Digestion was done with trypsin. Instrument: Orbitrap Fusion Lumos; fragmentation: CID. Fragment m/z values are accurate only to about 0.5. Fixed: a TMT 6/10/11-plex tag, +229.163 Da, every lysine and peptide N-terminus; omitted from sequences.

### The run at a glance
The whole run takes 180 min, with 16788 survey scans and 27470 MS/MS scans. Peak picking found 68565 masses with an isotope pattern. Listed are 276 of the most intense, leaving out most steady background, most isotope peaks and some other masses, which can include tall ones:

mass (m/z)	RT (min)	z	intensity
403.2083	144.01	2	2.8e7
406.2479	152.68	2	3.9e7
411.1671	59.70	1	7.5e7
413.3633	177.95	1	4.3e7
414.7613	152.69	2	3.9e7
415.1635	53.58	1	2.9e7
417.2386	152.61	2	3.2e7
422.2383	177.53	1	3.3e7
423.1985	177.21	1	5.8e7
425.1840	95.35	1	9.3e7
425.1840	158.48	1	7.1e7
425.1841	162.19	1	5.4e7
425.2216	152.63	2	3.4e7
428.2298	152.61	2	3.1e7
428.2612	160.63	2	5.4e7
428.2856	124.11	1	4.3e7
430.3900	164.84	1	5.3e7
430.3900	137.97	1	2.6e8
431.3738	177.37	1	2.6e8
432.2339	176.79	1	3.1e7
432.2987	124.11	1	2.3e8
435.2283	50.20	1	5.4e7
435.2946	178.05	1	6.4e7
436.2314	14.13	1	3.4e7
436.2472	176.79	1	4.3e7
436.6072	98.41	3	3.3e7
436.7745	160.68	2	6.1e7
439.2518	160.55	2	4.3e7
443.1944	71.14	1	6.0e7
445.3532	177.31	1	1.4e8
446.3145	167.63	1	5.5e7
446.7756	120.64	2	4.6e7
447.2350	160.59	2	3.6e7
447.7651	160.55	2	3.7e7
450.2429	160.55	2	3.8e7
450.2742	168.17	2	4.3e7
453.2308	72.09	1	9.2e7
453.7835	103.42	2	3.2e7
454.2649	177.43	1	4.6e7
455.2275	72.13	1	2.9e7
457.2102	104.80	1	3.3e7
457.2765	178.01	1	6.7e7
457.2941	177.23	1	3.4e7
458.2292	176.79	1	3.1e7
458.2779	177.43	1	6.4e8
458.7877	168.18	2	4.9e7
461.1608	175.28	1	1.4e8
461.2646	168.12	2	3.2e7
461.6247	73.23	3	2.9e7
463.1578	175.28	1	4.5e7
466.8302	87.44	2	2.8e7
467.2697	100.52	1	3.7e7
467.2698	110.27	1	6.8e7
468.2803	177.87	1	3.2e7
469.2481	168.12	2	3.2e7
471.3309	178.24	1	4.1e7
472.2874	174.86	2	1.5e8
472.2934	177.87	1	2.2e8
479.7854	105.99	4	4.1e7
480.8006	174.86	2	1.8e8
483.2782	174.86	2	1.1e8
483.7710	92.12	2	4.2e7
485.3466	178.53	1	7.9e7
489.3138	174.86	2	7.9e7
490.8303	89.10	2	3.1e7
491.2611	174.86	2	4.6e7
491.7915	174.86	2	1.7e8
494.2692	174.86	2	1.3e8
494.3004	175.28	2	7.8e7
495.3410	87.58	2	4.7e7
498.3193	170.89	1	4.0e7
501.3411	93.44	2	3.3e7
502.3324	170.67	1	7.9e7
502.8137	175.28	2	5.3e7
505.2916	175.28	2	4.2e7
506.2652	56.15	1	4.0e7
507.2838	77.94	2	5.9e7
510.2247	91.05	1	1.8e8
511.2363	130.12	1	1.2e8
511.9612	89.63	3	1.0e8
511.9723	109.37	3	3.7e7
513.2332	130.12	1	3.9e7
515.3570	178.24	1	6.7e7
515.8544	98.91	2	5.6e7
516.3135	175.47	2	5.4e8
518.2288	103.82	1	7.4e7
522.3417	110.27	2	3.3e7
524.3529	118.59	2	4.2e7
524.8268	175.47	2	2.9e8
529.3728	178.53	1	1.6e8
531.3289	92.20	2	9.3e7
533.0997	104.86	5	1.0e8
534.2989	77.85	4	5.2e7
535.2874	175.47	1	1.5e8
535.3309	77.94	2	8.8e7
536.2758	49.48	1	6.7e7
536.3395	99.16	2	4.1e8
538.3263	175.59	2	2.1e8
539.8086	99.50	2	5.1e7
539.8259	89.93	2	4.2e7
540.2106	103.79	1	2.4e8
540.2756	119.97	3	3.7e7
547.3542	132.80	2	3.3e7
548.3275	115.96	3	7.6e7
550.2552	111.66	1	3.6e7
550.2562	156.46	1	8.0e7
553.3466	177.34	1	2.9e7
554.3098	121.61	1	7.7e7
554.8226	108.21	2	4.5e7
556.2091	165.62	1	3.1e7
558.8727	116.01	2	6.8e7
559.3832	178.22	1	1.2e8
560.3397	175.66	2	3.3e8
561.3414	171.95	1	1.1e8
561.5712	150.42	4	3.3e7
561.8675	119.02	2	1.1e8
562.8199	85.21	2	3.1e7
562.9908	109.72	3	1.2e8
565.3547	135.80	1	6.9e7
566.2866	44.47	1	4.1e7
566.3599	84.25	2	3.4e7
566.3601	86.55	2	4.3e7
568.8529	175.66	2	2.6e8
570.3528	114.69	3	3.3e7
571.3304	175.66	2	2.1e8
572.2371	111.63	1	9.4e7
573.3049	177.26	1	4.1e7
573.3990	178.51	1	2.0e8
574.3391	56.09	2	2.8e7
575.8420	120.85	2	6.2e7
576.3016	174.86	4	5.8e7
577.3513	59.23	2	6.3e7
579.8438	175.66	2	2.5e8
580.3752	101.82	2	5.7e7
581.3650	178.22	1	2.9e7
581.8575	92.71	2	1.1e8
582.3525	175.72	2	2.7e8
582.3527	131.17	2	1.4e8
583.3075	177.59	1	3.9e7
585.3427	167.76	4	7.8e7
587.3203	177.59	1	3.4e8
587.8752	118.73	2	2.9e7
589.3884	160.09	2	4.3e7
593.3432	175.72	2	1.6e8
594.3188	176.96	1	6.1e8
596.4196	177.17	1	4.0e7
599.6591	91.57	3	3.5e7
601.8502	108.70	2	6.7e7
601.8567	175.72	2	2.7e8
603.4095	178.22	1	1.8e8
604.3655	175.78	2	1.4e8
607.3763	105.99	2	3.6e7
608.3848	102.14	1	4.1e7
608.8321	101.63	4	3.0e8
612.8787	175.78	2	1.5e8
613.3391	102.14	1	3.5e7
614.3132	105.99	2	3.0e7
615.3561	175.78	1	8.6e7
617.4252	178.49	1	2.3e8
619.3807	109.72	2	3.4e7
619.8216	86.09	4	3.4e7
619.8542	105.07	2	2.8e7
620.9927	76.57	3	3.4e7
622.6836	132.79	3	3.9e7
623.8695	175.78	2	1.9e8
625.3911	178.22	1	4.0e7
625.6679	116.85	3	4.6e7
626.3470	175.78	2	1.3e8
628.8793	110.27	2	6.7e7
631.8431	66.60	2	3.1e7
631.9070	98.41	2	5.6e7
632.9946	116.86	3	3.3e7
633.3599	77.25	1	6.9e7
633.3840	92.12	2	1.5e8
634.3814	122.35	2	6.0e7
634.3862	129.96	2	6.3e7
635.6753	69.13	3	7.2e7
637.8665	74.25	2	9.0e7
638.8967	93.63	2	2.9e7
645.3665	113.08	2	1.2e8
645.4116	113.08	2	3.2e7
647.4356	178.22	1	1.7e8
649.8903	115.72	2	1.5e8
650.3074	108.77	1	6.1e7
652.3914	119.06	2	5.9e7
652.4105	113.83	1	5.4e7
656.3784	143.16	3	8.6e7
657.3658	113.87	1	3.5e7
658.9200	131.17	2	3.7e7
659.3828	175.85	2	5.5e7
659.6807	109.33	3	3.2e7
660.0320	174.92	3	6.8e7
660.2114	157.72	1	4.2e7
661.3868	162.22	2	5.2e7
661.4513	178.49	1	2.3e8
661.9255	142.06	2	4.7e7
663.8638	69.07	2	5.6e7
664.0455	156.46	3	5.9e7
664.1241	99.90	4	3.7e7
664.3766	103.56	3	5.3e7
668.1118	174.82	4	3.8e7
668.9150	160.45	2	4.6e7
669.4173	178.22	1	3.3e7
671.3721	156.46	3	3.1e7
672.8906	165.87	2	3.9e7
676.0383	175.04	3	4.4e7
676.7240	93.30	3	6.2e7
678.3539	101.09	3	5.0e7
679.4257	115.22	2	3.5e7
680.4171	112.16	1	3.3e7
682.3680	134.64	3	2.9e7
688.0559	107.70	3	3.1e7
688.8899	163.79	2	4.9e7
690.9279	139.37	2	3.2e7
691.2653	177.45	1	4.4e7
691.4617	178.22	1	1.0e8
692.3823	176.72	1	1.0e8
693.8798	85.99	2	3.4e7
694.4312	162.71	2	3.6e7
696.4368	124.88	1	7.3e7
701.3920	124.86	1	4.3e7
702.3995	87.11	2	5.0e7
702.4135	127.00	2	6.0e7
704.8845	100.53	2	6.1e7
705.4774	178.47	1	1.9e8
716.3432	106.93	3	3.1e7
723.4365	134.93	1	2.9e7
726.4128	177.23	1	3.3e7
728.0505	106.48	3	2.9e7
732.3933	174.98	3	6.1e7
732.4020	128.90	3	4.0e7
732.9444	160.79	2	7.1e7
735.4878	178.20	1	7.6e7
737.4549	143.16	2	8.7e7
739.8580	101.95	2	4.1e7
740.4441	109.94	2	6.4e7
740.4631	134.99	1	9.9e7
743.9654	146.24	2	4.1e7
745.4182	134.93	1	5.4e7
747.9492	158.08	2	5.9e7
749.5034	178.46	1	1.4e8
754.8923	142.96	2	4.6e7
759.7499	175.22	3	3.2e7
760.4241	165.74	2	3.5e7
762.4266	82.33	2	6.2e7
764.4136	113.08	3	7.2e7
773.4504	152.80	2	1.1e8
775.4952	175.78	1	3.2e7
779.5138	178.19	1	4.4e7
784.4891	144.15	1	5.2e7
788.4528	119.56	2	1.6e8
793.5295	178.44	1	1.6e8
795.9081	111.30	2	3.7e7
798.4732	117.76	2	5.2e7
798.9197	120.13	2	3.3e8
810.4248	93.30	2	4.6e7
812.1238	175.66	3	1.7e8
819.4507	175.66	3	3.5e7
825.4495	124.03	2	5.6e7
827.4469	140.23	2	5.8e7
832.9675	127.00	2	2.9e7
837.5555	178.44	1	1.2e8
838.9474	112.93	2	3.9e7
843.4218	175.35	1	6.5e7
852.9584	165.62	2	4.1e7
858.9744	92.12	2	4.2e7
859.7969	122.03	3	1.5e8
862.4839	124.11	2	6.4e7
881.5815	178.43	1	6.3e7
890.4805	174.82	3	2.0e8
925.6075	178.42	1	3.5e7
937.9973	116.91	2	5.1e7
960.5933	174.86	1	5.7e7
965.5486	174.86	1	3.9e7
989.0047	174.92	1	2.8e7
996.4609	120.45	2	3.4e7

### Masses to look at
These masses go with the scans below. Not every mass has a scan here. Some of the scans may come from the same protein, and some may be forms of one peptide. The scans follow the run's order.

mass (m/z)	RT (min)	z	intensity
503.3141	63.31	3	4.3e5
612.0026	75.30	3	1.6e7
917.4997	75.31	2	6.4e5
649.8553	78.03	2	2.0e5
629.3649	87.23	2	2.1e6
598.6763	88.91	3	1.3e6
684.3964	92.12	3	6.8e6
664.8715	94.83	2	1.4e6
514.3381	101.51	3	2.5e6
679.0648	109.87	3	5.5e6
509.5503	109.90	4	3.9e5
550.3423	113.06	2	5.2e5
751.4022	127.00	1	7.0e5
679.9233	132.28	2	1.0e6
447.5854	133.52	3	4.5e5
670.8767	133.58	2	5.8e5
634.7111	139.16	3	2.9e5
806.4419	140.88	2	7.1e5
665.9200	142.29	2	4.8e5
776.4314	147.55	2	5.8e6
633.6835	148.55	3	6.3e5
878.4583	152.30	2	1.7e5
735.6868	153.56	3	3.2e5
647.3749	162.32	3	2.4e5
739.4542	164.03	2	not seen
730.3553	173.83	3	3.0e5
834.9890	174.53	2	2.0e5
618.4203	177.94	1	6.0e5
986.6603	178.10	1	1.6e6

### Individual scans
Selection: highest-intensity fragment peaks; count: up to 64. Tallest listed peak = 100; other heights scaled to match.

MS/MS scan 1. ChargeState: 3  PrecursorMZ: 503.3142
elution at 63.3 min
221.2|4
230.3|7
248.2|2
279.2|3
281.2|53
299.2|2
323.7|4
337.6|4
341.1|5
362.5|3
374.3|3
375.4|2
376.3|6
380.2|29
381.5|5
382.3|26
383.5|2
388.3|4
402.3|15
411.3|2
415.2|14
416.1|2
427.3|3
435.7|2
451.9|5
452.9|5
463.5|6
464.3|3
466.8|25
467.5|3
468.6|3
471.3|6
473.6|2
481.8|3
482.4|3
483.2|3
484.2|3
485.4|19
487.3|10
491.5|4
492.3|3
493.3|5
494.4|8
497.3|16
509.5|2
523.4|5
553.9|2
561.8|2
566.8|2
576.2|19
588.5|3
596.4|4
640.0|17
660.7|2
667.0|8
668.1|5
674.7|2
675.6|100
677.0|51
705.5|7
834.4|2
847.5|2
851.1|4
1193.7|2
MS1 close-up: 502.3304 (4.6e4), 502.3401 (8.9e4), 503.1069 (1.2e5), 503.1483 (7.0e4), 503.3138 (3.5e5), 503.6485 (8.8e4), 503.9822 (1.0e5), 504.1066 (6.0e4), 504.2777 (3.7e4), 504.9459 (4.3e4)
Peptide candidates:
  SKEELSK, 90%
Assignments:
376.3,y(1)
402.3,b(3)^2
463.5,y(2)
466.8,b(4)^2
497.3,parent-H2O^3
523.4,b(5)^2
576.2,y(3)
596.4,y(6)^2
705.5,y(4)
834.4,y(5)

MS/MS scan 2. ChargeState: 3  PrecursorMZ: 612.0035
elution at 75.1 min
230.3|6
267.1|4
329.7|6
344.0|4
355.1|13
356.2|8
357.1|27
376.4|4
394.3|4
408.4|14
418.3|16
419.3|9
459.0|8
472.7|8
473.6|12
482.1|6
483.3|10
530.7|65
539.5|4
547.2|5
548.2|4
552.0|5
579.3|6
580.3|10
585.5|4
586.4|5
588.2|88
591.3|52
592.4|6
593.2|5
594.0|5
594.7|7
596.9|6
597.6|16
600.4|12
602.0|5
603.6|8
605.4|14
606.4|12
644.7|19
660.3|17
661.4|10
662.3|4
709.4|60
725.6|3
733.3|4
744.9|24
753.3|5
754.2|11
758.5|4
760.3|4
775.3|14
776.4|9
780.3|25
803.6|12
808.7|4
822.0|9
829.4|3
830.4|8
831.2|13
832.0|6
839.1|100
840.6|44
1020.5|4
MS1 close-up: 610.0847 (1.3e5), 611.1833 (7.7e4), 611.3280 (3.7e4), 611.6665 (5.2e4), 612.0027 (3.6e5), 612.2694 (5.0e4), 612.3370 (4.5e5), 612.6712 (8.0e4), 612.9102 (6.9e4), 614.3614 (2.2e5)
Peptide candidates:
  VKEEDDIEAATR, 99%
Assignments:
408.4,b(3)^2
418.3,y(4)
530.7,b(5)^2
547.2,y(5)
588.2,b(6)^2
644.7,b(7)^2
660.3,y(6)
709.4,b(8)^2
753.3,y(11)^2
775.3,y(7)
776.4,y(7) 13C
780.3,b(10)^2
830.4,b(11)^2

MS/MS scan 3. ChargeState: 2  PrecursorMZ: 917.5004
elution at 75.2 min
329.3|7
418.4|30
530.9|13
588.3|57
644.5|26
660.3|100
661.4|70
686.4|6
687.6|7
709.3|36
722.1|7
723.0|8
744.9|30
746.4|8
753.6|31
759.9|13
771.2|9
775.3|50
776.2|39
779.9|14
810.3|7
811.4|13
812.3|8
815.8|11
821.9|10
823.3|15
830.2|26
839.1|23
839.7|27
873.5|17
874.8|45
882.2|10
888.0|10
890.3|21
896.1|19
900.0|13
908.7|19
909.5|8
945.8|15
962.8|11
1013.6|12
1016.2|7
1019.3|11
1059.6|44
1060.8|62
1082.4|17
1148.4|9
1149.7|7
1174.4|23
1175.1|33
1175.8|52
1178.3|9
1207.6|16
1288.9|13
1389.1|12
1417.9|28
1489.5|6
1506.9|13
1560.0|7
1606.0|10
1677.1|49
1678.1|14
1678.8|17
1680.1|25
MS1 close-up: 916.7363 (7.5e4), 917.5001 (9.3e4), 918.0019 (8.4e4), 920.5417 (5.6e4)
Same neutral mass as scan 2, at another charge and at about the same time. Recurring here: scan 2's b(7)^2, b(8)^2, b(10)^2, y(4), y(6), y(7) and y(11)^2.
Peptide candidates:
  VKEEDDIEAATR, 99%
Assignments:
329.3,b(1)
418.4,y(4)
644.5,b(7)^2
660.3,y(6)
686.4,b(2)
709.3,b(8)^2
753.6,y(11)^2
775.3,y(7)
779.9,b(10)^2
890.3,y(8)
908.7,parent-H2O^2
1019.3,y(9)
1059.6,b(5)
1148.4,y(10)
1174.4,b(6)

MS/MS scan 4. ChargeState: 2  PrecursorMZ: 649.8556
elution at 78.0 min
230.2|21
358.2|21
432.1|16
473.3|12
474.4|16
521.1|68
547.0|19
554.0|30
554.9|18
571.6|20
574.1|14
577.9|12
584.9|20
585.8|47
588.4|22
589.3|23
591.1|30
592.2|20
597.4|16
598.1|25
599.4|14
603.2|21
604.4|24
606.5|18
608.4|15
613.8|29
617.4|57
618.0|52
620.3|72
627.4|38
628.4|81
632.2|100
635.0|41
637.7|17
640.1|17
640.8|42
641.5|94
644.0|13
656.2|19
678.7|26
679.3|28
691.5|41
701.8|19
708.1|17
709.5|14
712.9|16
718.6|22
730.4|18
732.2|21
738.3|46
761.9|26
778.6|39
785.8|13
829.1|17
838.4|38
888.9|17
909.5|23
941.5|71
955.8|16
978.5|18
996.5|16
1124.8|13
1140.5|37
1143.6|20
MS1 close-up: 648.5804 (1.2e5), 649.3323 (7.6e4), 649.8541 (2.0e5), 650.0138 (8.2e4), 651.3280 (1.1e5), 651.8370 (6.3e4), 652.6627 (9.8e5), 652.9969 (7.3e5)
Peptide candidates:
  QYVAFASQR, 99%
Assignments:
358.2,b(1)
521.1,b(2)
603.2,b(3)-NH3
608.4,y(5)
620.3,b(3)
640.8,parent-H2O^2
679.3,y(6)
691.5,b(4)
778.6,y(7)
838.4,b(5)
909.5,b(6)
941.5,y(8)
978.5,b(7)-H2O
996.5,b(7)
1124.8,b(8)

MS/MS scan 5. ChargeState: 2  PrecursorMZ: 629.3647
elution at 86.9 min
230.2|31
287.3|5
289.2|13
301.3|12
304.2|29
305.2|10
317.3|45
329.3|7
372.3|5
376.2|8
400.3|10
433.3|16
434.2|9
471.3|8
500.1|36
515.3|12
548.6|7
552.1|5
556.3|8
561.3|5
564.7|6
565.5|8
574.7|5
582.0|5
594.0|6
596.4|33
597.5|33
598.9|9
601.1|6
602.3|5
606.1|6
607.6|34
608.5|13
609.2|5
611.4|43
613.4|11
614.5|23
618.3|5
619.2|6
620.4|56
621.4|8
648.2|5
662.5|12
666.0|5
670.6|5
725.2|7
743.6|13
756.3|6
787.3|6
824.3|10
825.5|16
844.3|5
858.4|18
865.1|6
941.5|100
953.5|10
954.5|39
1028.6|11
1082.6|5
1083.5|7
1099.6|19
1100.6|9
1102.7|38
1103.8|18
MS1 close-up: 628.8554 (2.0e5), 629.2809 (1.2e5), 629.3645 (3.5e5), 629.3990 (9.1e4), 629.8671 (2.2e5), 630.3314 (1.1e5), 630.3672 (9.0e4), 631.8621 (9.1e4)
Peptide candidates:
  SPTFYGK, 99%
Assignments:
289.2,a(1)
317.3,b(1)
372.3,y(4)^2
376.2,y(1)
433.3,y(2)
471.3,y(6)^2
515.3,b(3)
596.4,y(3)
620.4,parent-H2O^2
662.5,b(4)
743.6,y(4)
825.5,b(5)
941.5,y(6)

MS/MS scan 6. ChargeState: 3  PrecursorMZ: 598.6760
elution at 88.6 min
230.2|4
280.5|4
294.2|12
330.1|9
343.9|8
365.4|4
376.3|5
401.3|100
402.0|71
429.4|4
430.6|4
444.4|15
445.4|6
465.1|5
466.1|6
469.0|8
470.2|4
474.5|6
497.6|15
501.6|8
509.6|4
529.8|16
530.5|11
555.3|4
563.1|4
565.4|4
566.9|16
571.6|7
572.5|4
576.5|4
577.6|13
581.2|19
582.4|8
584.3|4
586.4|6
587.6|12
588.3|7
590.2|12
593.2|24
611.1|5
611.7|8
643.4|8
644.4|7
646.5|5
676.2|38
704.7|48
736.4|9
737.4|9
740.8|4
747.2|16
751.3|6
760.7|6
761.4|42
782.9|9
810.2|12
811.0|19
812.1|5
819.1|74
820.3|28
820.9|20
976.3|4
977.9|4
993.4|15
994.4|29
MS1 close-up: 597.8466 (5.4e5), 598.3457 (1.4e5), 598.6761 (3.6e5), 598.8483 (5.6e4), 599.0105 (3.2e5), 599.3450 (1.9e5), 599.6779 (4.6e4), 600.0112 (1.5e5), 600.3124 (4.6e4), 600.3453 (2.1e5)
Peptide candidates:
  KVDQEYEGIVR, 99%
Assignments:
294.2,b(1)^2
343.9,b(2)^2
401.3,b(3)^2
444.4,y(4)
445.4,y(4) 13C
497.6,y(8)^2
529.8,b(5)^2
587.6,b(1)
611.7,b(6)^2
676.2,b(7)^2
704.7,b(8)^2
736.4,y(6)
761.4,b(9)^2
993.4,y(8)

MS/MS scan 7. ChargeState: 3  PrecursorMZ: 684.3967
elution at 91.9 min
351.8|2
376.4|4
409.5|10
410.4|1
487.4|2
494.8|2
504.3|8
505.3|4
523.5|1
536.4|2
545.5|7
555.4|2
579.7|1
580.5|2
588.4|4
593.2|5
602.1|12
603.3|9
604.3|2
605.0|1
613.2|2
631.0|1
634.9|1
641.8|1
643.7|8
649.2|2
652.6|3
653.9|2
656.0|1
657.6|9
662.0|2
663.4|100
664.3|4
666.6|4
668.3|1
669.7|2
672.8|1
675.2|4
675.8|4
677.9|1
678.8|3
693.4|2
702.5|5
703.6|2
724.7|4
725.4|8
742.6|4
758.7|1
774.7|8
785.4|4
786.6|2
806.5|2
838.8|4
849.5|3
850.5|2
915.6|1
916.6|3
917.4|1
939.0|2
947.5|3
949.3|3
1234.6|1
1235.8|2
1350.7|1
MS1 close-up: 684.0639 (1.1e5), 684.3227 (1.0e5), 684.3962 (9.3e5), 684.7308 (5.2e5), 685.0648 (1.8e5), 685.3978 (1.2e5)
Peptide candidates:
  KDDGNTIM[Oxidation]VVQK, 99%
Assignments:
376.4,y(1)
409.5,b(3)^2
504.3,y(2)
545.5,b(6)^2
580.5,y(8)-H2O^2
602.1,b(7)^2
725.4,b(9)^2
774.7,b(10)^2
838.8,b(11)^2
849.5,y(5)
850.5,y(5) 13C

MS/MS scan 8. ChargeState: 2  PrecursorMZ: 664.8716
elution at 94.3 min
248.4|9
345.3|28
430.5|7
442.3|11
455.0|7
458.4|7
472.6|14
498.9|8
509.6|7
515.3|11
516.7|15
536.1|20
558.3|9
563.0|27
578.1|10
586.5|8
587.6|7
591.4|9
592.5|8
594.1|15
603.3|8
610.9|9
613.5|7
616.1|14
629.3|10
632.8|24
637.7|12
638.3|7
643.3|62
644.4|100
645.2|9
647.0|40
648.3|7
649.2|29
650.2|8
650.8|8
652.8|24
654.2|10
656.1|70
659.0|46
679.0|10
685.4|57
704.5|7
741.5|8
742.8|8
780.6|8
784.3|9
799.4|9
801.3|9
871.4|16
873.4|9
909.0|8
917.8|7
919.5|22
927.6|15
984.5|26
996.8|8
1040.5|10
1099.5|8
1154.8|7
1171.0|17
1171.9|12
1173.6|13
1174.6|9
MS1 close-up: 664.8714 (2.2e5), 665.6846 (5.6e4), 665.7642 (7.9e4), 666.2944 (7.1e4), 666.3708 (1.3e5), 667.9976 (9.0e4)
Peptide candidates:
  DIGEPSVLNR, 99%
Assignments:
345.3,b(1)
458.4,b(2)
515.3,b(3)
644.4,b(4)
656.1,parent-H2O^2
685.4,y(6)
741.5,b(5)
871.4,y(8)
927.6,b(7)
984.5,y(9)
1040.5,b(8)
1154.8,b(9)

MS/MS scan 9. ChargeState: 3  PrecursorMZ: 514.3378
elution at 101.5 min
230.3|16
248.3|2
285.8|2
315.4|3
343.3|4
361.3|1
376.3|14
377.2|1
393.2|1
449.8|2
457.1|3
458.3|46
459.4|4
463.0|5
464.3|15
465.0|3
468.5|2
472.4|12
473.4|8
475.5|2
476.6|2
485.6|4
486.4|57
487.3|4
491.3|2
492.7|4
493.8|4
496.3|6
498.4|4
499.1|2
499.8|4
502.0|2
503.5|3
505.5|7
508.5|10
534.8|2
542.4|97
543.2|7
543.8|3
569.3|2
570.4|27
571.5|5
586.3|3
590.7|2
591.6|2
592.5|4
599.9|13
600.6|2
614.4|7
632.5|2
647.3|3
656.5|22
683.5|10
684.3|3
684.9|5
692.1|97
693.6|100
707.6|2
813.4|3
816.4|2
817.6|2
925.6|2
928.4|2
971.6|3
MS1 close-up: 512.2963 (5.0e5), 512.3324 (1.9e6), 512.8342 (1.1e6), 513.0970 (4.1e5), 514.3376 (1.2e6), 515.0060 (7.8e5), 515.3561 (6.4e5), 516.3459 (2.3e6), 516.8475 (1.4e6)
Peptide candidates:
  LDGVKPPK, 98%
Assignments:
285.8,y(3)^2
343.3,b(1)
376.3,y(1)
377.2,y(1) 13C
458.3,b(2)
459.4,b(2) 13C
464.3,y(4)^2
486.4,b(5)^2
508.5,parent-H2O^3
534.8,b(6)^2
542.4,y(6)^2
570.4,y(3)
571.5,y(3) 13C
599.9,y(7)^2
614.4,b(4)
971.6,b(5)

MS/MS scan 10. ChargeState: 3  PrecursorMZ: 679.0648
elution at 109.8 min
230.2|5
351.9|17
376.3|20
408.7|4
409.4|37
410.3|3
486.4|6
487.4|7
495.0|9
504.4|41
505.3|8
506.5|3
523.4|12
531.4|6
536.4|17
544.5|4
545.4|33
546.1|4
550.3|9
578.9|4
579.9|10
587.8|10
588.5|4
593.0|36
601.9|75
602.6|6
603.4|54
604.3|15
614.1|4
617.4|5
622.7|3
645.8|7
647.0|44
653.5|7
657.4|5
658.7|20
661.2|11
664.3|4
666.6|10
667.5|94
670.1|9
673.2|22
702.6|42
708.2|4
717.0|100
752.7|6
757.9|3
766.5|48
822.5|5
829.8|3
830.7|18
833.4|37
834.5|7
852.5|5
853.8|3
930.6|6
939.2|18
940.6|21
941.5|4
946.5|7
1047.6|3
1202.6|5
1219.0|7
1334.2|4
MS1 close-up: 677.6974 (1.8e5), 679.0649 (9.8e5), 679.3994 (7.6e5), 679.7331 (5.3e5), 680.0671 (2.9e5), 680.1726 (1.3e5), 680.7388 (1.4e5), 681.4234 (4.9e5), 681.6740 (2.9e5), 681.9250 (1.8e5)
Compared with scan 7, this peptide measures about 16.00 Da lighter. The peaks in common include scan 7's b(3)^2, b(6)^2, b(7)^2, y(1) and y(2). Moved by the same mass, divided by the ion's charge: that scan's b(9)^2 to 717.0, b(10)^2 to 766.5, b(11)^2 to 830.7, y(5) to 833.4.
Peptide candidates:
  KDDGNTIMVVQK, 99%
Assignments:
351.9,b(2)^2 or y(4)^2
376.3,y(1)
409.4,b(3)^2
486.4,y(2)-H2O
487.4,y(2)-NH3
495.0,b(5)^2
504.4,y(2)
505.3,y(2) 13C
536.4,b(6)-H2O^2
545.4,b(6)^2
593.0,b(7)-H2O^2
601.9,b(7)^2
603.4,y(3)
604.3,y(3) 13C
667.5,y(10)^2 or b(8)^2
673.2,parent-H2O^3
702.6,y(4) or b(2)
717.0,b(9)^2
766.5,b(10)^2
830.7,b(11)^2
833.4,y(5)
834.5,y(5) 13C
946.5,y(6)
1047.6,y(7)
1202.6,b(7)

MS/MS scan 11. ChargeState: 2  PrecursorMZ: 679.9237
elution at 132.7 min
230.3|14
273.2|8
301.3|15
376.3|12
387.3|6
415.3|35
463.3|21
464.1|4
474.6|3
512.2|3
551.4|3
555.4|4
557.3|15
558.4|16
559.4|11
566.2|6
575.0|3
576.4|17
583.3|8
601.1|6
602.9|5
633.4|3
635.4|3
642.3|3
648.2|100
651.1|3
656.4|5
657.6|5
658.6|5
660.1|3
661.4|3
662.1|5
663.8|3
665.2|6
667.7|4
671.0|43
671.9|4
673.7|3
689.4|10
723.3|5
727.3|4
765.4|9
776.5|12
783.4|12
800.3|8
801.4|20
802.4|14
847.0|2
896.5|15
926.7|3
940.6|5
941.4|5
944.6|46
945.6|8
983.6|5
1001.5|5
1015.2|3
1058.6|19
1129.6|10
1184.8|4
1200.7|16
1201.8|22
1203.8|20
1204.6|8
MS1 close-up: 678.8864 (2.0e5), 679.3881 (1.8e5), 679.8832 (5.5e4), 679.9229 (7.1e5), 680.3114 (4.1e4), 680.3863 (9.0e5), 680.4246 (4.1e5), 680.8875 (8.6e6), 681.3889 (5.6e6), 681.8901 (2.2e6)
Peptide candidates:
  ANPASLLSK, 99%
Assignments:
273.2,a(1)
301.3,b(1)
376.3,y(1)
387.3,a(2)
415.3,b(2)
463.3,y(2)
512.2,b(3)
555.4,a(4)
558.4,y(3)-H2O
566.2,b(4)-NH3
576.4,y(3)
583.3,b(4)
642.3,a(5)
671.0,parent-H2O^2
689.4,y(4)
765.4,b(6)-H2O
776.5,y(5)
783.4,b(6)
896.5,b(7)
926.7,y(7)-H2O
944.6,y(7)
945.6,y(7) 13C
983.6,b(8)
1058.6,y(8)

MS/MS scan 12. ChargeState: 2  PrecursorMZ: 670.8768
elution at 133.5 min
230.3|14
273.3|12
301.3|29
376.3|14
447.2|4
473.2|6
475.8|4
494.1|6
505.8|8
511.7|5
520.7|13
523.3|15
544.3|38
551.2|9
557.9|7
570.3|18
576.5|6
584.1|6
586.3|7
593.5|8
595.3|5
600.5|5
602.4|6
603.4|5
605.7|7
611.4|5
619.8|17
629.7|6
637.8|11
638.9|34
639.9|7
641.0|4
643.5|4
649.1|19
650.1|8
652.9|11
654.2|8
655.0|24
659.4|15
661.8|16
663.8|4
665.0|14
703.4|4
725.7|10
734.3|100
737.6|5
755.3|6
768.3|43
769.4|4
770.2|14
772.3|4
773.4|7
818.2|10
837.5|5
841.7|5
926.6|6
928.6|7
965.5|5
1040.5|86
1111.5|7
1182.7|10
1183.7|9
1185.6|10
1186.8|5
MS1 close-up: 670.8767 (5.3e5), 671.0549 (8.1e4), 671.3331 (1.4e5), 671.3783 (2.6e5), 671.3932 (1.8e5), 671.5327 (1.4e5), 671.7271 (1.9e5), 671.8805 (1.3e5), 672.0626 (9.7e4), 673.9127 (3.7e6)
Peptide candidates:
  APGMTMFK, 95%
Assignments:
273.3,a(1)
301.3,b(1)
376.3,y(1)
520.7,y(7)^2
523.3,y(2)
586.3,b(4)
654.2,y(3)
659.4,a(5)
661.8,parent-H2O^2
755.3,y(4)
818.2,b(6)
965.5,b(7)
1040.5,y(7)

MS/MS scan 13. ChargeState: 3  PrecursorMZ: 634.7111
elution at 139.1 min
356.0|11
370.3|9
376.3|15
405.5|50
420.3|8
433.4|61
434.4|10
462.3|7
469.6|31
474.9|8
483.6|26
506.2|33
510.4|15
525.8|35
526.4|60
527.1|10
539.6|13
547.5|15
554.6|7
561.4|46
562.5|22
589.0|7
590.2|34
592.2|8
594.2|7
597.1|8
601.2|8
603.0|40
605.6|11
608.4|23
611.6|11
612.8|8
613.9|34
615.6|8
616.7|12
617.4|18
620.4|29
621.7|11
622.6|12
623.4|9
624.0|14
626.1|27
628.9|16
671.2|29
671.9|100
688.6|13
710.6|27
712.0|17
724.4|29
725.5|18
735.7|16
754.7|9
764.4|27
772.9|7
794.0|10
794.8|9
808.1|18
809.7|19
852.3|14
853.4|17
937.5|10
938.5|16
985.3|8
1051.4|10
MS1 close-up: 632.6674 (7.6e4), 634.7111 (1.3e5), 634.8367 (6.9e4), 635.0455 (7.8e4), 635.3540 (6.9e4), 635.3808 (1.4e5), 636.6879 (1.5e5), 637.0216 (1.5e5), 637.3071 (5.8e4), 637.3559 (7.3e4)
Peptide candidates:
  IGAPAAVQIQYQGK, 99%
Assignments:
376.3,y(1)
405.5,b(7)^2
433.4,y(2)
434.4,y(2) 13C
469.6,b(8)^2
483.6,y(6)^2
525.8,b(9)^2
547.5,y(7)^2
561.4,y(3)
562.5,y(3) 13C
590.2,b(10)^2
597.1,y(8)^2
628.9,parent-H2O^3
710.6,b(6)
724.4,y(4)
735.7,b(12)^2
809.7,b(7)
937.5,b(8)

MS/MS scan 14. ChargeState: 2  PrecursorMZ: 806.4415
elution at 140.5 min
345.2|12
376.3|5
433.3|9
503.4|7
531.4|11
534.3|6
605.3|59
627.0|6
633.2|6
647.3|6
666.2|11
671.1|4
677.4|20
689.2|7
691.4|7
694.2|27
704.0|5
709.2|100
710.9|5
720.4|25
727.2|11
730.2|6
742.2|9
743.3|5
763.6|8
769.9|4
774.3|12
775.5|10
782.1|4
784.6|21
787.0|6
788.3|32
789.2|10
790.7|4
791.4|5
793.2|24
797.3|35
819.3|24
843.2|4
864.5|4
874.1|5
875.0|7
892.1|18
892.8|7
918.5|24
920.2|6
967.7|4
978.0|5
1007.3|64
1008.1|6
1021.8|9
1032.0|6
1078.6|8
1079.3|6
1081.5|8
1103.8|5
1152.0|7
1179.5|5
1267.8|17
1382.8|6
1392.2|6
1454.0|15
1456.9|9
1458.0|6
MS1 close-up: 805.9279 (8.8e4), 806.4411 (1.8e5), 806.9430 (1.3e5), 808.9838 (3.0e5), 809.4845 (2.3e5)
Peptide candidates:
  DWYVVDATGK, 99%
Assignments:
345.2,b(1)
376.3,y(1)
433.3,y(2)
503.4,a(2)
531.4,b(2)
534.3,y(3)
605.3,y(4)
666.2,a(3)
694.2,b(3)
720.4,y(5)
793.2,b(4)
797.3,parent-H2O^2
819.3,y(6)
864.5,a(5)
918.5,y(7)
1007.3,b(6)
1078.6,b(7)
1081.5,y(8)
1179.5,b(8)
1267.8,y(9)

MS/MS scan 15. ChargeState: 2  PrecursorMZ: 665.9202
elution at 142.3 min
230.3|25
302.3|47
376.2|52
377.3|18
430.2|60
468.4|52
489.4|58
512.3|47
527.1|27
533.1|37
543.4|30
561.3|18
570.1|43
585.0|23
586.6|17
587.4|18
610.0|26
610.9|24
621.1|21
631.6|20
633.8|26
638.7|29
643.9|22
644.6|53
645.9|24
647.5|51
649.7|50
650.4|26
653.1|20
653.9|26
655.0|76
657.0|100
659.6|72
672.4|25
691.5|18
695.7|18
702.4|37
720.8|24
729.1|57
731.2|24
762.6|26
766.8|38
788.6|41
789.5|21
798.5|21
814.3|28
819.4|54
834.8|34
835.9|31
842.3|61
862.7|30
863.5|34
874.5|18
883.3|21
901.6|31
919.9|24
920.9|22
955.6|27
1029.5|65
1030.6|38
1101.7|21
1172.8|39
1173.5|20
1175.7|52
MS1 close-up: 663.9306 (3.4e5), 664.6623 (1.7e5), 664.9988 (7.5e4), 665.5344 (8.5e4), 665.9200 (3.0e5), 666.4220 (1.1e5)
Peptide candidates:
  AELEGIIK, 99%
Assignments:
376.2,y(1)
377.3,y(1) 13C
430.2,b(2)
489.4,y(2)
543.4,b(3)
657.0,parent-H2O^2
659.6,y(4)
672.4,b(4)
788.6,y(5)
789.5,y(5) 13C
842.3,b(6)
901.6,y(6)
955.6,b(7)
1030.6,y(7)

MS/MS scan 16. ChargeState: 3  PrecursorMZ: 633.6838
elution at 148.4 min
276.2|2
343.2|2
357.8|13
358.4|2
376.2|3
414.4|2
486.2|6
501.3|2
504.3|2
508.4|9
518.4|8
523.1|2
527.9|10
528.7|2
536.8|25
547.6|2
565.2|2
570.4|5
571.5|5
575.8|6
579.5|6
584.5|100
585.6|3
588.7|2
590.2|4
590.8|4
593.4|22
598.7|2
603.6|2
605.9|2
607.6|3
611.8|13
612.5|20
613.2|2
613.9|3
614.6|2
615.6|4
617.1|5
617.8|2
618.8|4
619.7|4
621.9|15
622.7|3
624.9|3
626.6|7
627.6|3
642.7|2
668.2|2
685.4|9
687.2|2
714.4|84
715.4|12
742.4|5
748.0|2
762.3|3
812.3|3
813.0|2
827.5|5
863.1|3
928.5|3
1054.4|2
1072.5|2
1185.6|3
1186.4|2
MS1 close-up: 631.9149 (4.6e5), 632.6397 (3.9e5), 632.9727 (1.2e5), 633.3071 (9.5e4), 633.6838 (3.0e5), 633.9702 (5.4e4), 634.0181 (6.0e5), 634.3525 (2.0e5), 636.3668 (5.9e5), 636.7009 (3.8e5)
Peptide candidates:
  AAELAGNDTIPVEITR, 99%
Assignments:
276.2,y(2)
357.8,y(6)^2
518.4,y(4)
527.9,b(9)-H2O^2
536.8,b(9)^2
579.5,y(10)^2
584.5,b(10)-H2O^2
593.4,b(10)^2
685.4,b(5)
714.4,y(6)
715.4,y(6) 13C
742.4,b(6)
827.5,y(7)
863.1,b(15)^2
928.5,y(8)
1072.5,b(9)
1185.6,b(10)
1186.4,b(10) 13C

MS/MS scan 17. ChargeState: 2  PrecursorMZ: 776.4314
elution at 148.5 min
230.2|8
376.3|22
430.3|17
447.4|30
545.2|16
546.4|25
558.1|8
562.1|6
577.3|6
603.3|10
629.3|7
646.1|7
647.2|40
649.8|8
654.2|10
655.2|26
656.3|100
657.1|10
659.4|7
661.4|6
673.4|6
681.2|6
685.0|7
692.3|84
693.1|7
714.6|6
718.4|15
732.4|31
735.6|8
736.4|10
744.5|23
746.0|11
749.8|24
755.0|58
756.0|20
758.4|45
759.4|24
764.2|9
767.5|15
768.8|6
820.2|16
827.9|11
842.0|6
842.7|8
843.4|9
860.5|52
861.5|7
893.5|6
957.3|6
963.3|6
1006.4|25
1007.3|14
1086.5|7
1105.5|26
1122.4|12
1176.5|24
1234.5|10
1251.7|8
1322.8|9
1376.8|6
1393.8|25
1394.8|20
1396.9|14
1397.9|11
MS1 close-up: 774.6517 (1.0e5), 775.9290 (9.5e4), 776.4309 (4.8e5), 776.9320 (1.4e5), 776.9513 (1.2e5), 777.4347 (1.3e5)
Peptide candidates:
  AEFDQWVAK, 99%
Assignments:
376.3,y(1)
430.3,b(2) or y(2)-NH3
447.4,y(2)
546.4,y(3)
562.1,y(7)^2
577.3,b(3)
692.3,b(4)
693.1,b(4) 13C
732.4,y(4)
767.5,parent-H2O^2
820.2,b(5)
843.4,y(5)-NH3
860.5,y(5)
861.5,y(5) 13C
1006.4,b(6)
1007.3,b(6) 13C
1105.5,b(7)
1122.4,y(7)
1176.5,b(8)
1234.5,y(8)-NH3
1251.7,y(8)

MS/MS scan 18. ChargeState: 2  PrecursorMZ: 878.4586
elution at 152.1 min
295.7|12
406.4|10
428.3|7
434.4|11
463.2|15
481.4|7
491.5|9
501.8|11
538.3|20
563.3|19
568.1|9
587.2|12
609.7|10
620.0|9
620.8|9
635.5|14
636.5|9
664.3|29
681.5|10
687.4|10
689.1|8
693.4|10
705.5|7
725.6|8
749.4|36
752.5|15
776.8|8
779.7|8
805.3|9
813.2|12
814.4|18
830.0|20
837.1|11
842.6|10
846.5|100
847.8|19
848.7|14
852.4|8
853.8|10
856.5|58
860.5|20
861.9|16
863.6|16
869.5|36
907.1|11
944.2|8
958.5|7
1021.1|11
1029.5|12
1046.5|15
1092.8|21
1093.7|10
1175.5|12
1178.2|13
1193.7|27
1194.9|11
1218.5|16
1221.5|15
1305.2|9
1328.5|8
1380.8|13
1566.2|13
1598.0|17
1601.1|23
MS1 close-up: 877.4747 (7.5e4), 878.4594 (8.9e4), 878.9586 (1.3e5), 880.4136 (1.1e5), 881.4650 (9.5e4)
Peptide candidates:
  GFETPTINELSYR, 90%
Assignments:
406.4,a(2)
434.4,b(2)
538.3,y(4)
563.3,b(3)
664.3,b(4)
869.5,parent-H2O^2
958.5,b(7)-NH3
1092.8,y(9)
1093.7,y(9) 13C
1175.5,y(10)-H2O
1193.7,y(10)
1194.9,y(10) 13C
1218.5,b(9)

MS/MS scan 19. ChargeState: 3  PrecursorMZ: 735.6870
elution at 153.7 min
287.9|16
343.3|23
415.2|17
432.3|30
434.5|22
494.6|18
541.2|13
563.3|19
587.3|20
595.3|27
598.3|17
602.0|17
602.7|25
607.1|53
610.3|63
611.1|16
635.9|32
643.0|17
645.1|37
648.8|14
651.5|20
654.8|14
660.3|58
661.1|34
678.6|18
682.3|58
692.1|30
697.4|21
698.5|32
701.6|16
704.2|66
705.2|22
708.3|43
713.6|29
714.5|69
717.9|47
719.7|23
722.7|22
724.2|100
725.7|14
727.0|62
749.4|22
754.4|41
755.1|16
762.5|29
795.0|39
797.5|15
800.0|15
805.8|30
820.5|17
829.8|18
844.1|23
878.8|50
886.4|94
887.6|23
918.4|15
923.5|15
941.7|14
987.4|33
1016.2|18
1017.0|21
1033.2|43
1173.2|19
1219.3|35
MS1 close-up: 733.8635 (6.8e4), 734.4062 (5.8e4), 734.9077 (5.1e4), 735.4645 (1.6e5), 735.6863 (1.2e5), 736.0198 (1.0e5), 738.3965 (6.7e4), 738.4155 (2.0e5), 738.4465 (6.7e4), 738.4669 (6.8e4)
Peptide candidates:
  LPSGIGYDWTGM[Oxidation]SYQER, 99%
Assignments:
343.3,b(1)
415.2,y(3)-NH3 or y(6)^2
432.3,y(3)
494.6,y(8)^2
587.3,y(9)^2
595.3,y(4)
610.3,b(9)^2
645.1,y(10)^2
651.5,b(10)-H2O^2
660.3,b(10)^2
682.3,y(5)
697.4,b(5)
754.4,b(6)
755.1,y(12)^2
762.5,b(12)^2
805.8,b(13)^2
886.4,y(7)
987.4,y(8)
1016.2,b(16)^2

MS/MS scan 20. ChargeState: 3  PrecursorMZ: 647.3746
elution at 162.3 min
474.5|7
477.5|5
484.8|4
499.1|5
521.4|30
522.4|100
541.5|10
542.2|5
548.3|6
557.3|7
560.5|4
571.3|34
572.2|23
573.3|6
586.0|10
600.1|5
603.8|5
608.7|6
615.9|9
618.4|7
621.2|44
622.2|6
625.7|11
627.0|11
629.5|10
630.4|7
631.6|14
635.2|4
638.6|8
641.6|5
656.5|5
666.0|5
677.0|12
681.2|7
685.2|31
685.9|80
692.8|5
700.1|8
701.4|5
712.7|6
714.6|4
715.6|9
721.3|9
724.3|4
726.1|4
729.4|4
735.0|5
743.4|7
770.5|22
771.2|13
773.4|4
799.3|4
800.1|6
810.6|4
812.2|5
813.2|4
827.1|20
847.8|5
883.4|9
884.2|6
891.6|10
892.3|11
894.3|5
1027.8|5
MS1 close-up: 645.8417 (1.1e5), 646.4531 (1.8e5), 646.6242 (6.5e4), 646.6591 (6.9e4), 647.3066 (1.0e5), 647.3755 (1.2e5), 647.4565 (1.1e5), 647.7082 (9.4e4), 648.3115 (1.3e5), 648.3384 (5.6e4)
Peptide candidates:
  LLDEGRAGENVGVLLR, 99%
Assignments:
521.4,b(8)^2
557.3,y(5)
571.3,b(3)
586.0,b(9)^2
621.2,y(12)^2
656.5,y(6)
685.9,y(13)^2
721.3,b(12)^2
770.5,y(7) or b(13)^2
827.1,b(14)^2
883.4,b(15)^2

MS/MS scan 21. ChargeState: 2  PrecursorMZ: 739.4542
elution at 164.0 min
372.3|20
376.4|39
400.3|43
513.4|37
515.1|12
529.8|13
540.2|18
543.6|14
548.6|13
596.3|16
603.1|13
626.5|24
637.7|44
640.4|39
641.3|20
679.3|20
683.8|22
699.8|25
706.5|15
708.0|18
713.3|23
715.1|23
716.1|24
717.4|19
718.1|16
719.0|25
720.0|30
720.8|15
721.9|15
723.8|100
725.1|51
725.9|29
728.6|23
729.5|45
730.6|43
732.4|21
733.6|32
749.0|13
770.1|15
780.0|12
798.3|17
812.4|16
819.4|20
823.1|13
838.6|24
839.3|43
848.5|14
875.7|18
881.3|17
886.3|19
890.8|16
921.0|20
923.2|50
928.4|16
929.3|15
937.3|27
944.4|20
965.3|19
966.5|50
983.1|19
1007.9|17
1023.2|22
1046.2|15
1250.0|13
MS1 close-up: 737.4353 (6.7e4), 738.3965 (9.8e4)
Peptide candidates:
  GILPIDTYK, 95%
Assignments:
372.3,a(2)
376.4,y(1)
400.3,b(2)
513.4,b(3)
640.4,y(3)
641.3,y(3) 13C
838.6,b(6)

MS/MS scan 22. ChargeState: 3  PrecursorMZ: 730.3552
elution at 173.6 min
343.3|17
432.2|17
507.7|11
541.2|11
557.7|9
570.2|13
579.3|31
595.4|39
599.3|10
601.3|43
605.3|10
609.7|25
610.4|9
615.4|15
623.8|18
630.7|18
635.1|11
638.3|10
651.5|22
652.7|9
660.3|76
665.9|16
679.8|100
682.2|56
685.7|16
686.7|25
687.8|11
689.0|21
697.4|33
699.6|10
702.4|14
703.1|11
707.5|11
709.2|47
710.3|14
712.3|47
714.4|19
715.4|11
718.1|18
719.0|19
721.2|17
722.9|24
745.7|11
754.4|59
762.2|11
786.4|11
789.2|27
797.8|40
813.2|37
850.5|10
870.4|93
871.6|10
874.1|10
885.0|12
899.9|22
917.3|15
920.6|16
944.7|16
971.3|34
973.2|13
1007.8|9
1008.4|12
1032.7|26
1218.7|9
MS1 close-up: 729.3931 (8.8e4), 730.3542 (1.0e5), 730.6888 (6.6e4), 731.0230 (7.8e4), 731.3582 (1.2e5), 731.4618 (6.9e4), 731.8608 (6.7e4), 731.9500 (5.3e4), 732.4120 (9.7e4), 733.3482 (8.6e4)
Against scan 19, this peptide measures about 16.00 Da lighter. Recurring here: scan 19's b(1), b(5), b(10)^2, y(3), y(4) and y(5). Moved by the same mass, divided by the ion's charge: scan 19's b(13)^2 to 797.8, y(7) to 870.4, y(8) to 971.3, y(9)^2 to 579.3.
Peptide candidates:
  LPSGIGYDWTGMSYQER, 99%
Assignments:
343.3,b(1)
432.2,y(3)
579.3,y(9)^2
595.4,y(4)
609.7,b(9)^2
651.5,b(10)-H2O^2
660.3,b(10)^2
679.8,b(11)-H2O^2
682.2,y(5)
689.0,b(11)^2
697.4,b(5)
718.1,y(11)^2
754.4,b(6) or b(12)^2
797.8,b(13)^2
813.2,y(6)
870.4,y(7)
871.6,y(7) 13C
917.3,b(7)
971.3,y(8)
1032.7,b(8)
1218.7,b(9)

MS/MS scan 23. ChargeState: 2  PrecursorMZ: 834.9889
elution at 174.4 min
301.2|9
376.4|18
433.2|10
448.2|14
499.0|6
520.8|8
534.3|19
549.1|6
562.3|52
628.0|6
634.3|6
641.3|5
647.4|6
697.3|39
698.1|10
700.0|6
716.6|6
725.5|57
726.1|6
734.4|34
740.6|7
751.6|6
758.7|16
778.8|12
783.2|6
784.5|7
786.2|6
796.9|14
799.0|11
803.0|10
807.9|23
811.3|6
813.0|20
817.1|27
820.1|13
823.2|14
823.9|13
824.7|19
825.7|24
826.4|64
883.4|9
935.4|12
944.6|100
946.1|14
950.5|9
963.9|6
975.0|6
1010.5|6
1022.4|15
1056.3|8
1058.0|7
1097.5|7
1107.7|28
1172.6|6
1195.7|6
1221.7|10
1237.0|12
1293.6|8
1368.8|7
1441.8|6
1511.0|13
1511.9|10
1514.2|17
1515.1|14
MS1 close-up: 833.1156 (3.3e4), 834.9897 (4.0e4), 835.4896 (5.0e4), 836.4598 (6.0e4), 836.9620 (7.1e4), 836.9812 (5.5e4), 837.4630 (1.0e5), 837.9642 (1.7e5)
Peptide candidates:
  AFNYPISLTGK, 99%
Assignments:
301.2,b(1)
376.4,y(1)
433.2,y(2)
448.2,b(2)
534.3,a(3) or y(3)
562.3,b(3)
647.4,y(4)
697.3,a(4)
725.5,b(4)
734.4,y(5)
826.4,parent-H2O^2
935.4,b(6)
944.6,y(7)
1022.4,b(7)
1107.7,y(8)
1221.7,y(9)
1293.6,b(10)
1368.8,y(10)

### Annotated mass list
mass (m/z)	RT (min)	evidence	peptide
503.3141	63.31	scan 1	SKEELSK
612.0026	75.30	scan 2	VKEEDDIEAATR
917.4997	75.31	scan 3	VKEEDDIEAATR
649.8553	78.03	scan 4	QYVAFASQR
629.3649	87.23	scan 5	SPTFYGK
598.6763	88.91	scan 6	KVDQEYEGIVR
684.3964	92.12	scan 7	KDDGNTIM[Oxidation]VVQK
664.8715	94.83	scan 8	DIGEPSVLNR
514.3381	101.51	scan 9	LDGVKPPK
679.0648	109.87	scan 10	KDDGNTIMVVQK
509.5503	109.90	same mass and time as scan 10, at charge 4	KDDGNTIMVVQK
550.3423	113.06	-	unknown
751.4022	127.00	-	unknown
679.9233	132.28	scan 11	ANPASLLSK
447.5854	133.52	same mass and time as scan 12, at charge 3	APGMTMFK
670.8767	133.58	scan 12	APGMTMFK
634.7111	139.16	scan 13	IGAPAAVQIQYQGK
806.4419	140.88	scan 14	DWYVVDATGK
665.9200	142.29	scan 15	AELEGIIK
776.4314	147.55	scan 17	AEFDQWVAK
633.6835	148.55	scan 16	AAELAGNDTIPVEITR
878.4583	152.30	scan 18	GFETPTINELSYR
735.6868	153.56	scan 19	LPSGIGYDWTGM[Oxidation]SYQER
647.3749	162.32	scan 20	LLDEGRAGENVGVLLR
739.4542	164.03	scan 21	GILPIDTYK
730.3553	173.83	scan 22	LPSGIGYDWTGMSYQER
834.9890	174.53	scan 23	AFNYPISLTGK
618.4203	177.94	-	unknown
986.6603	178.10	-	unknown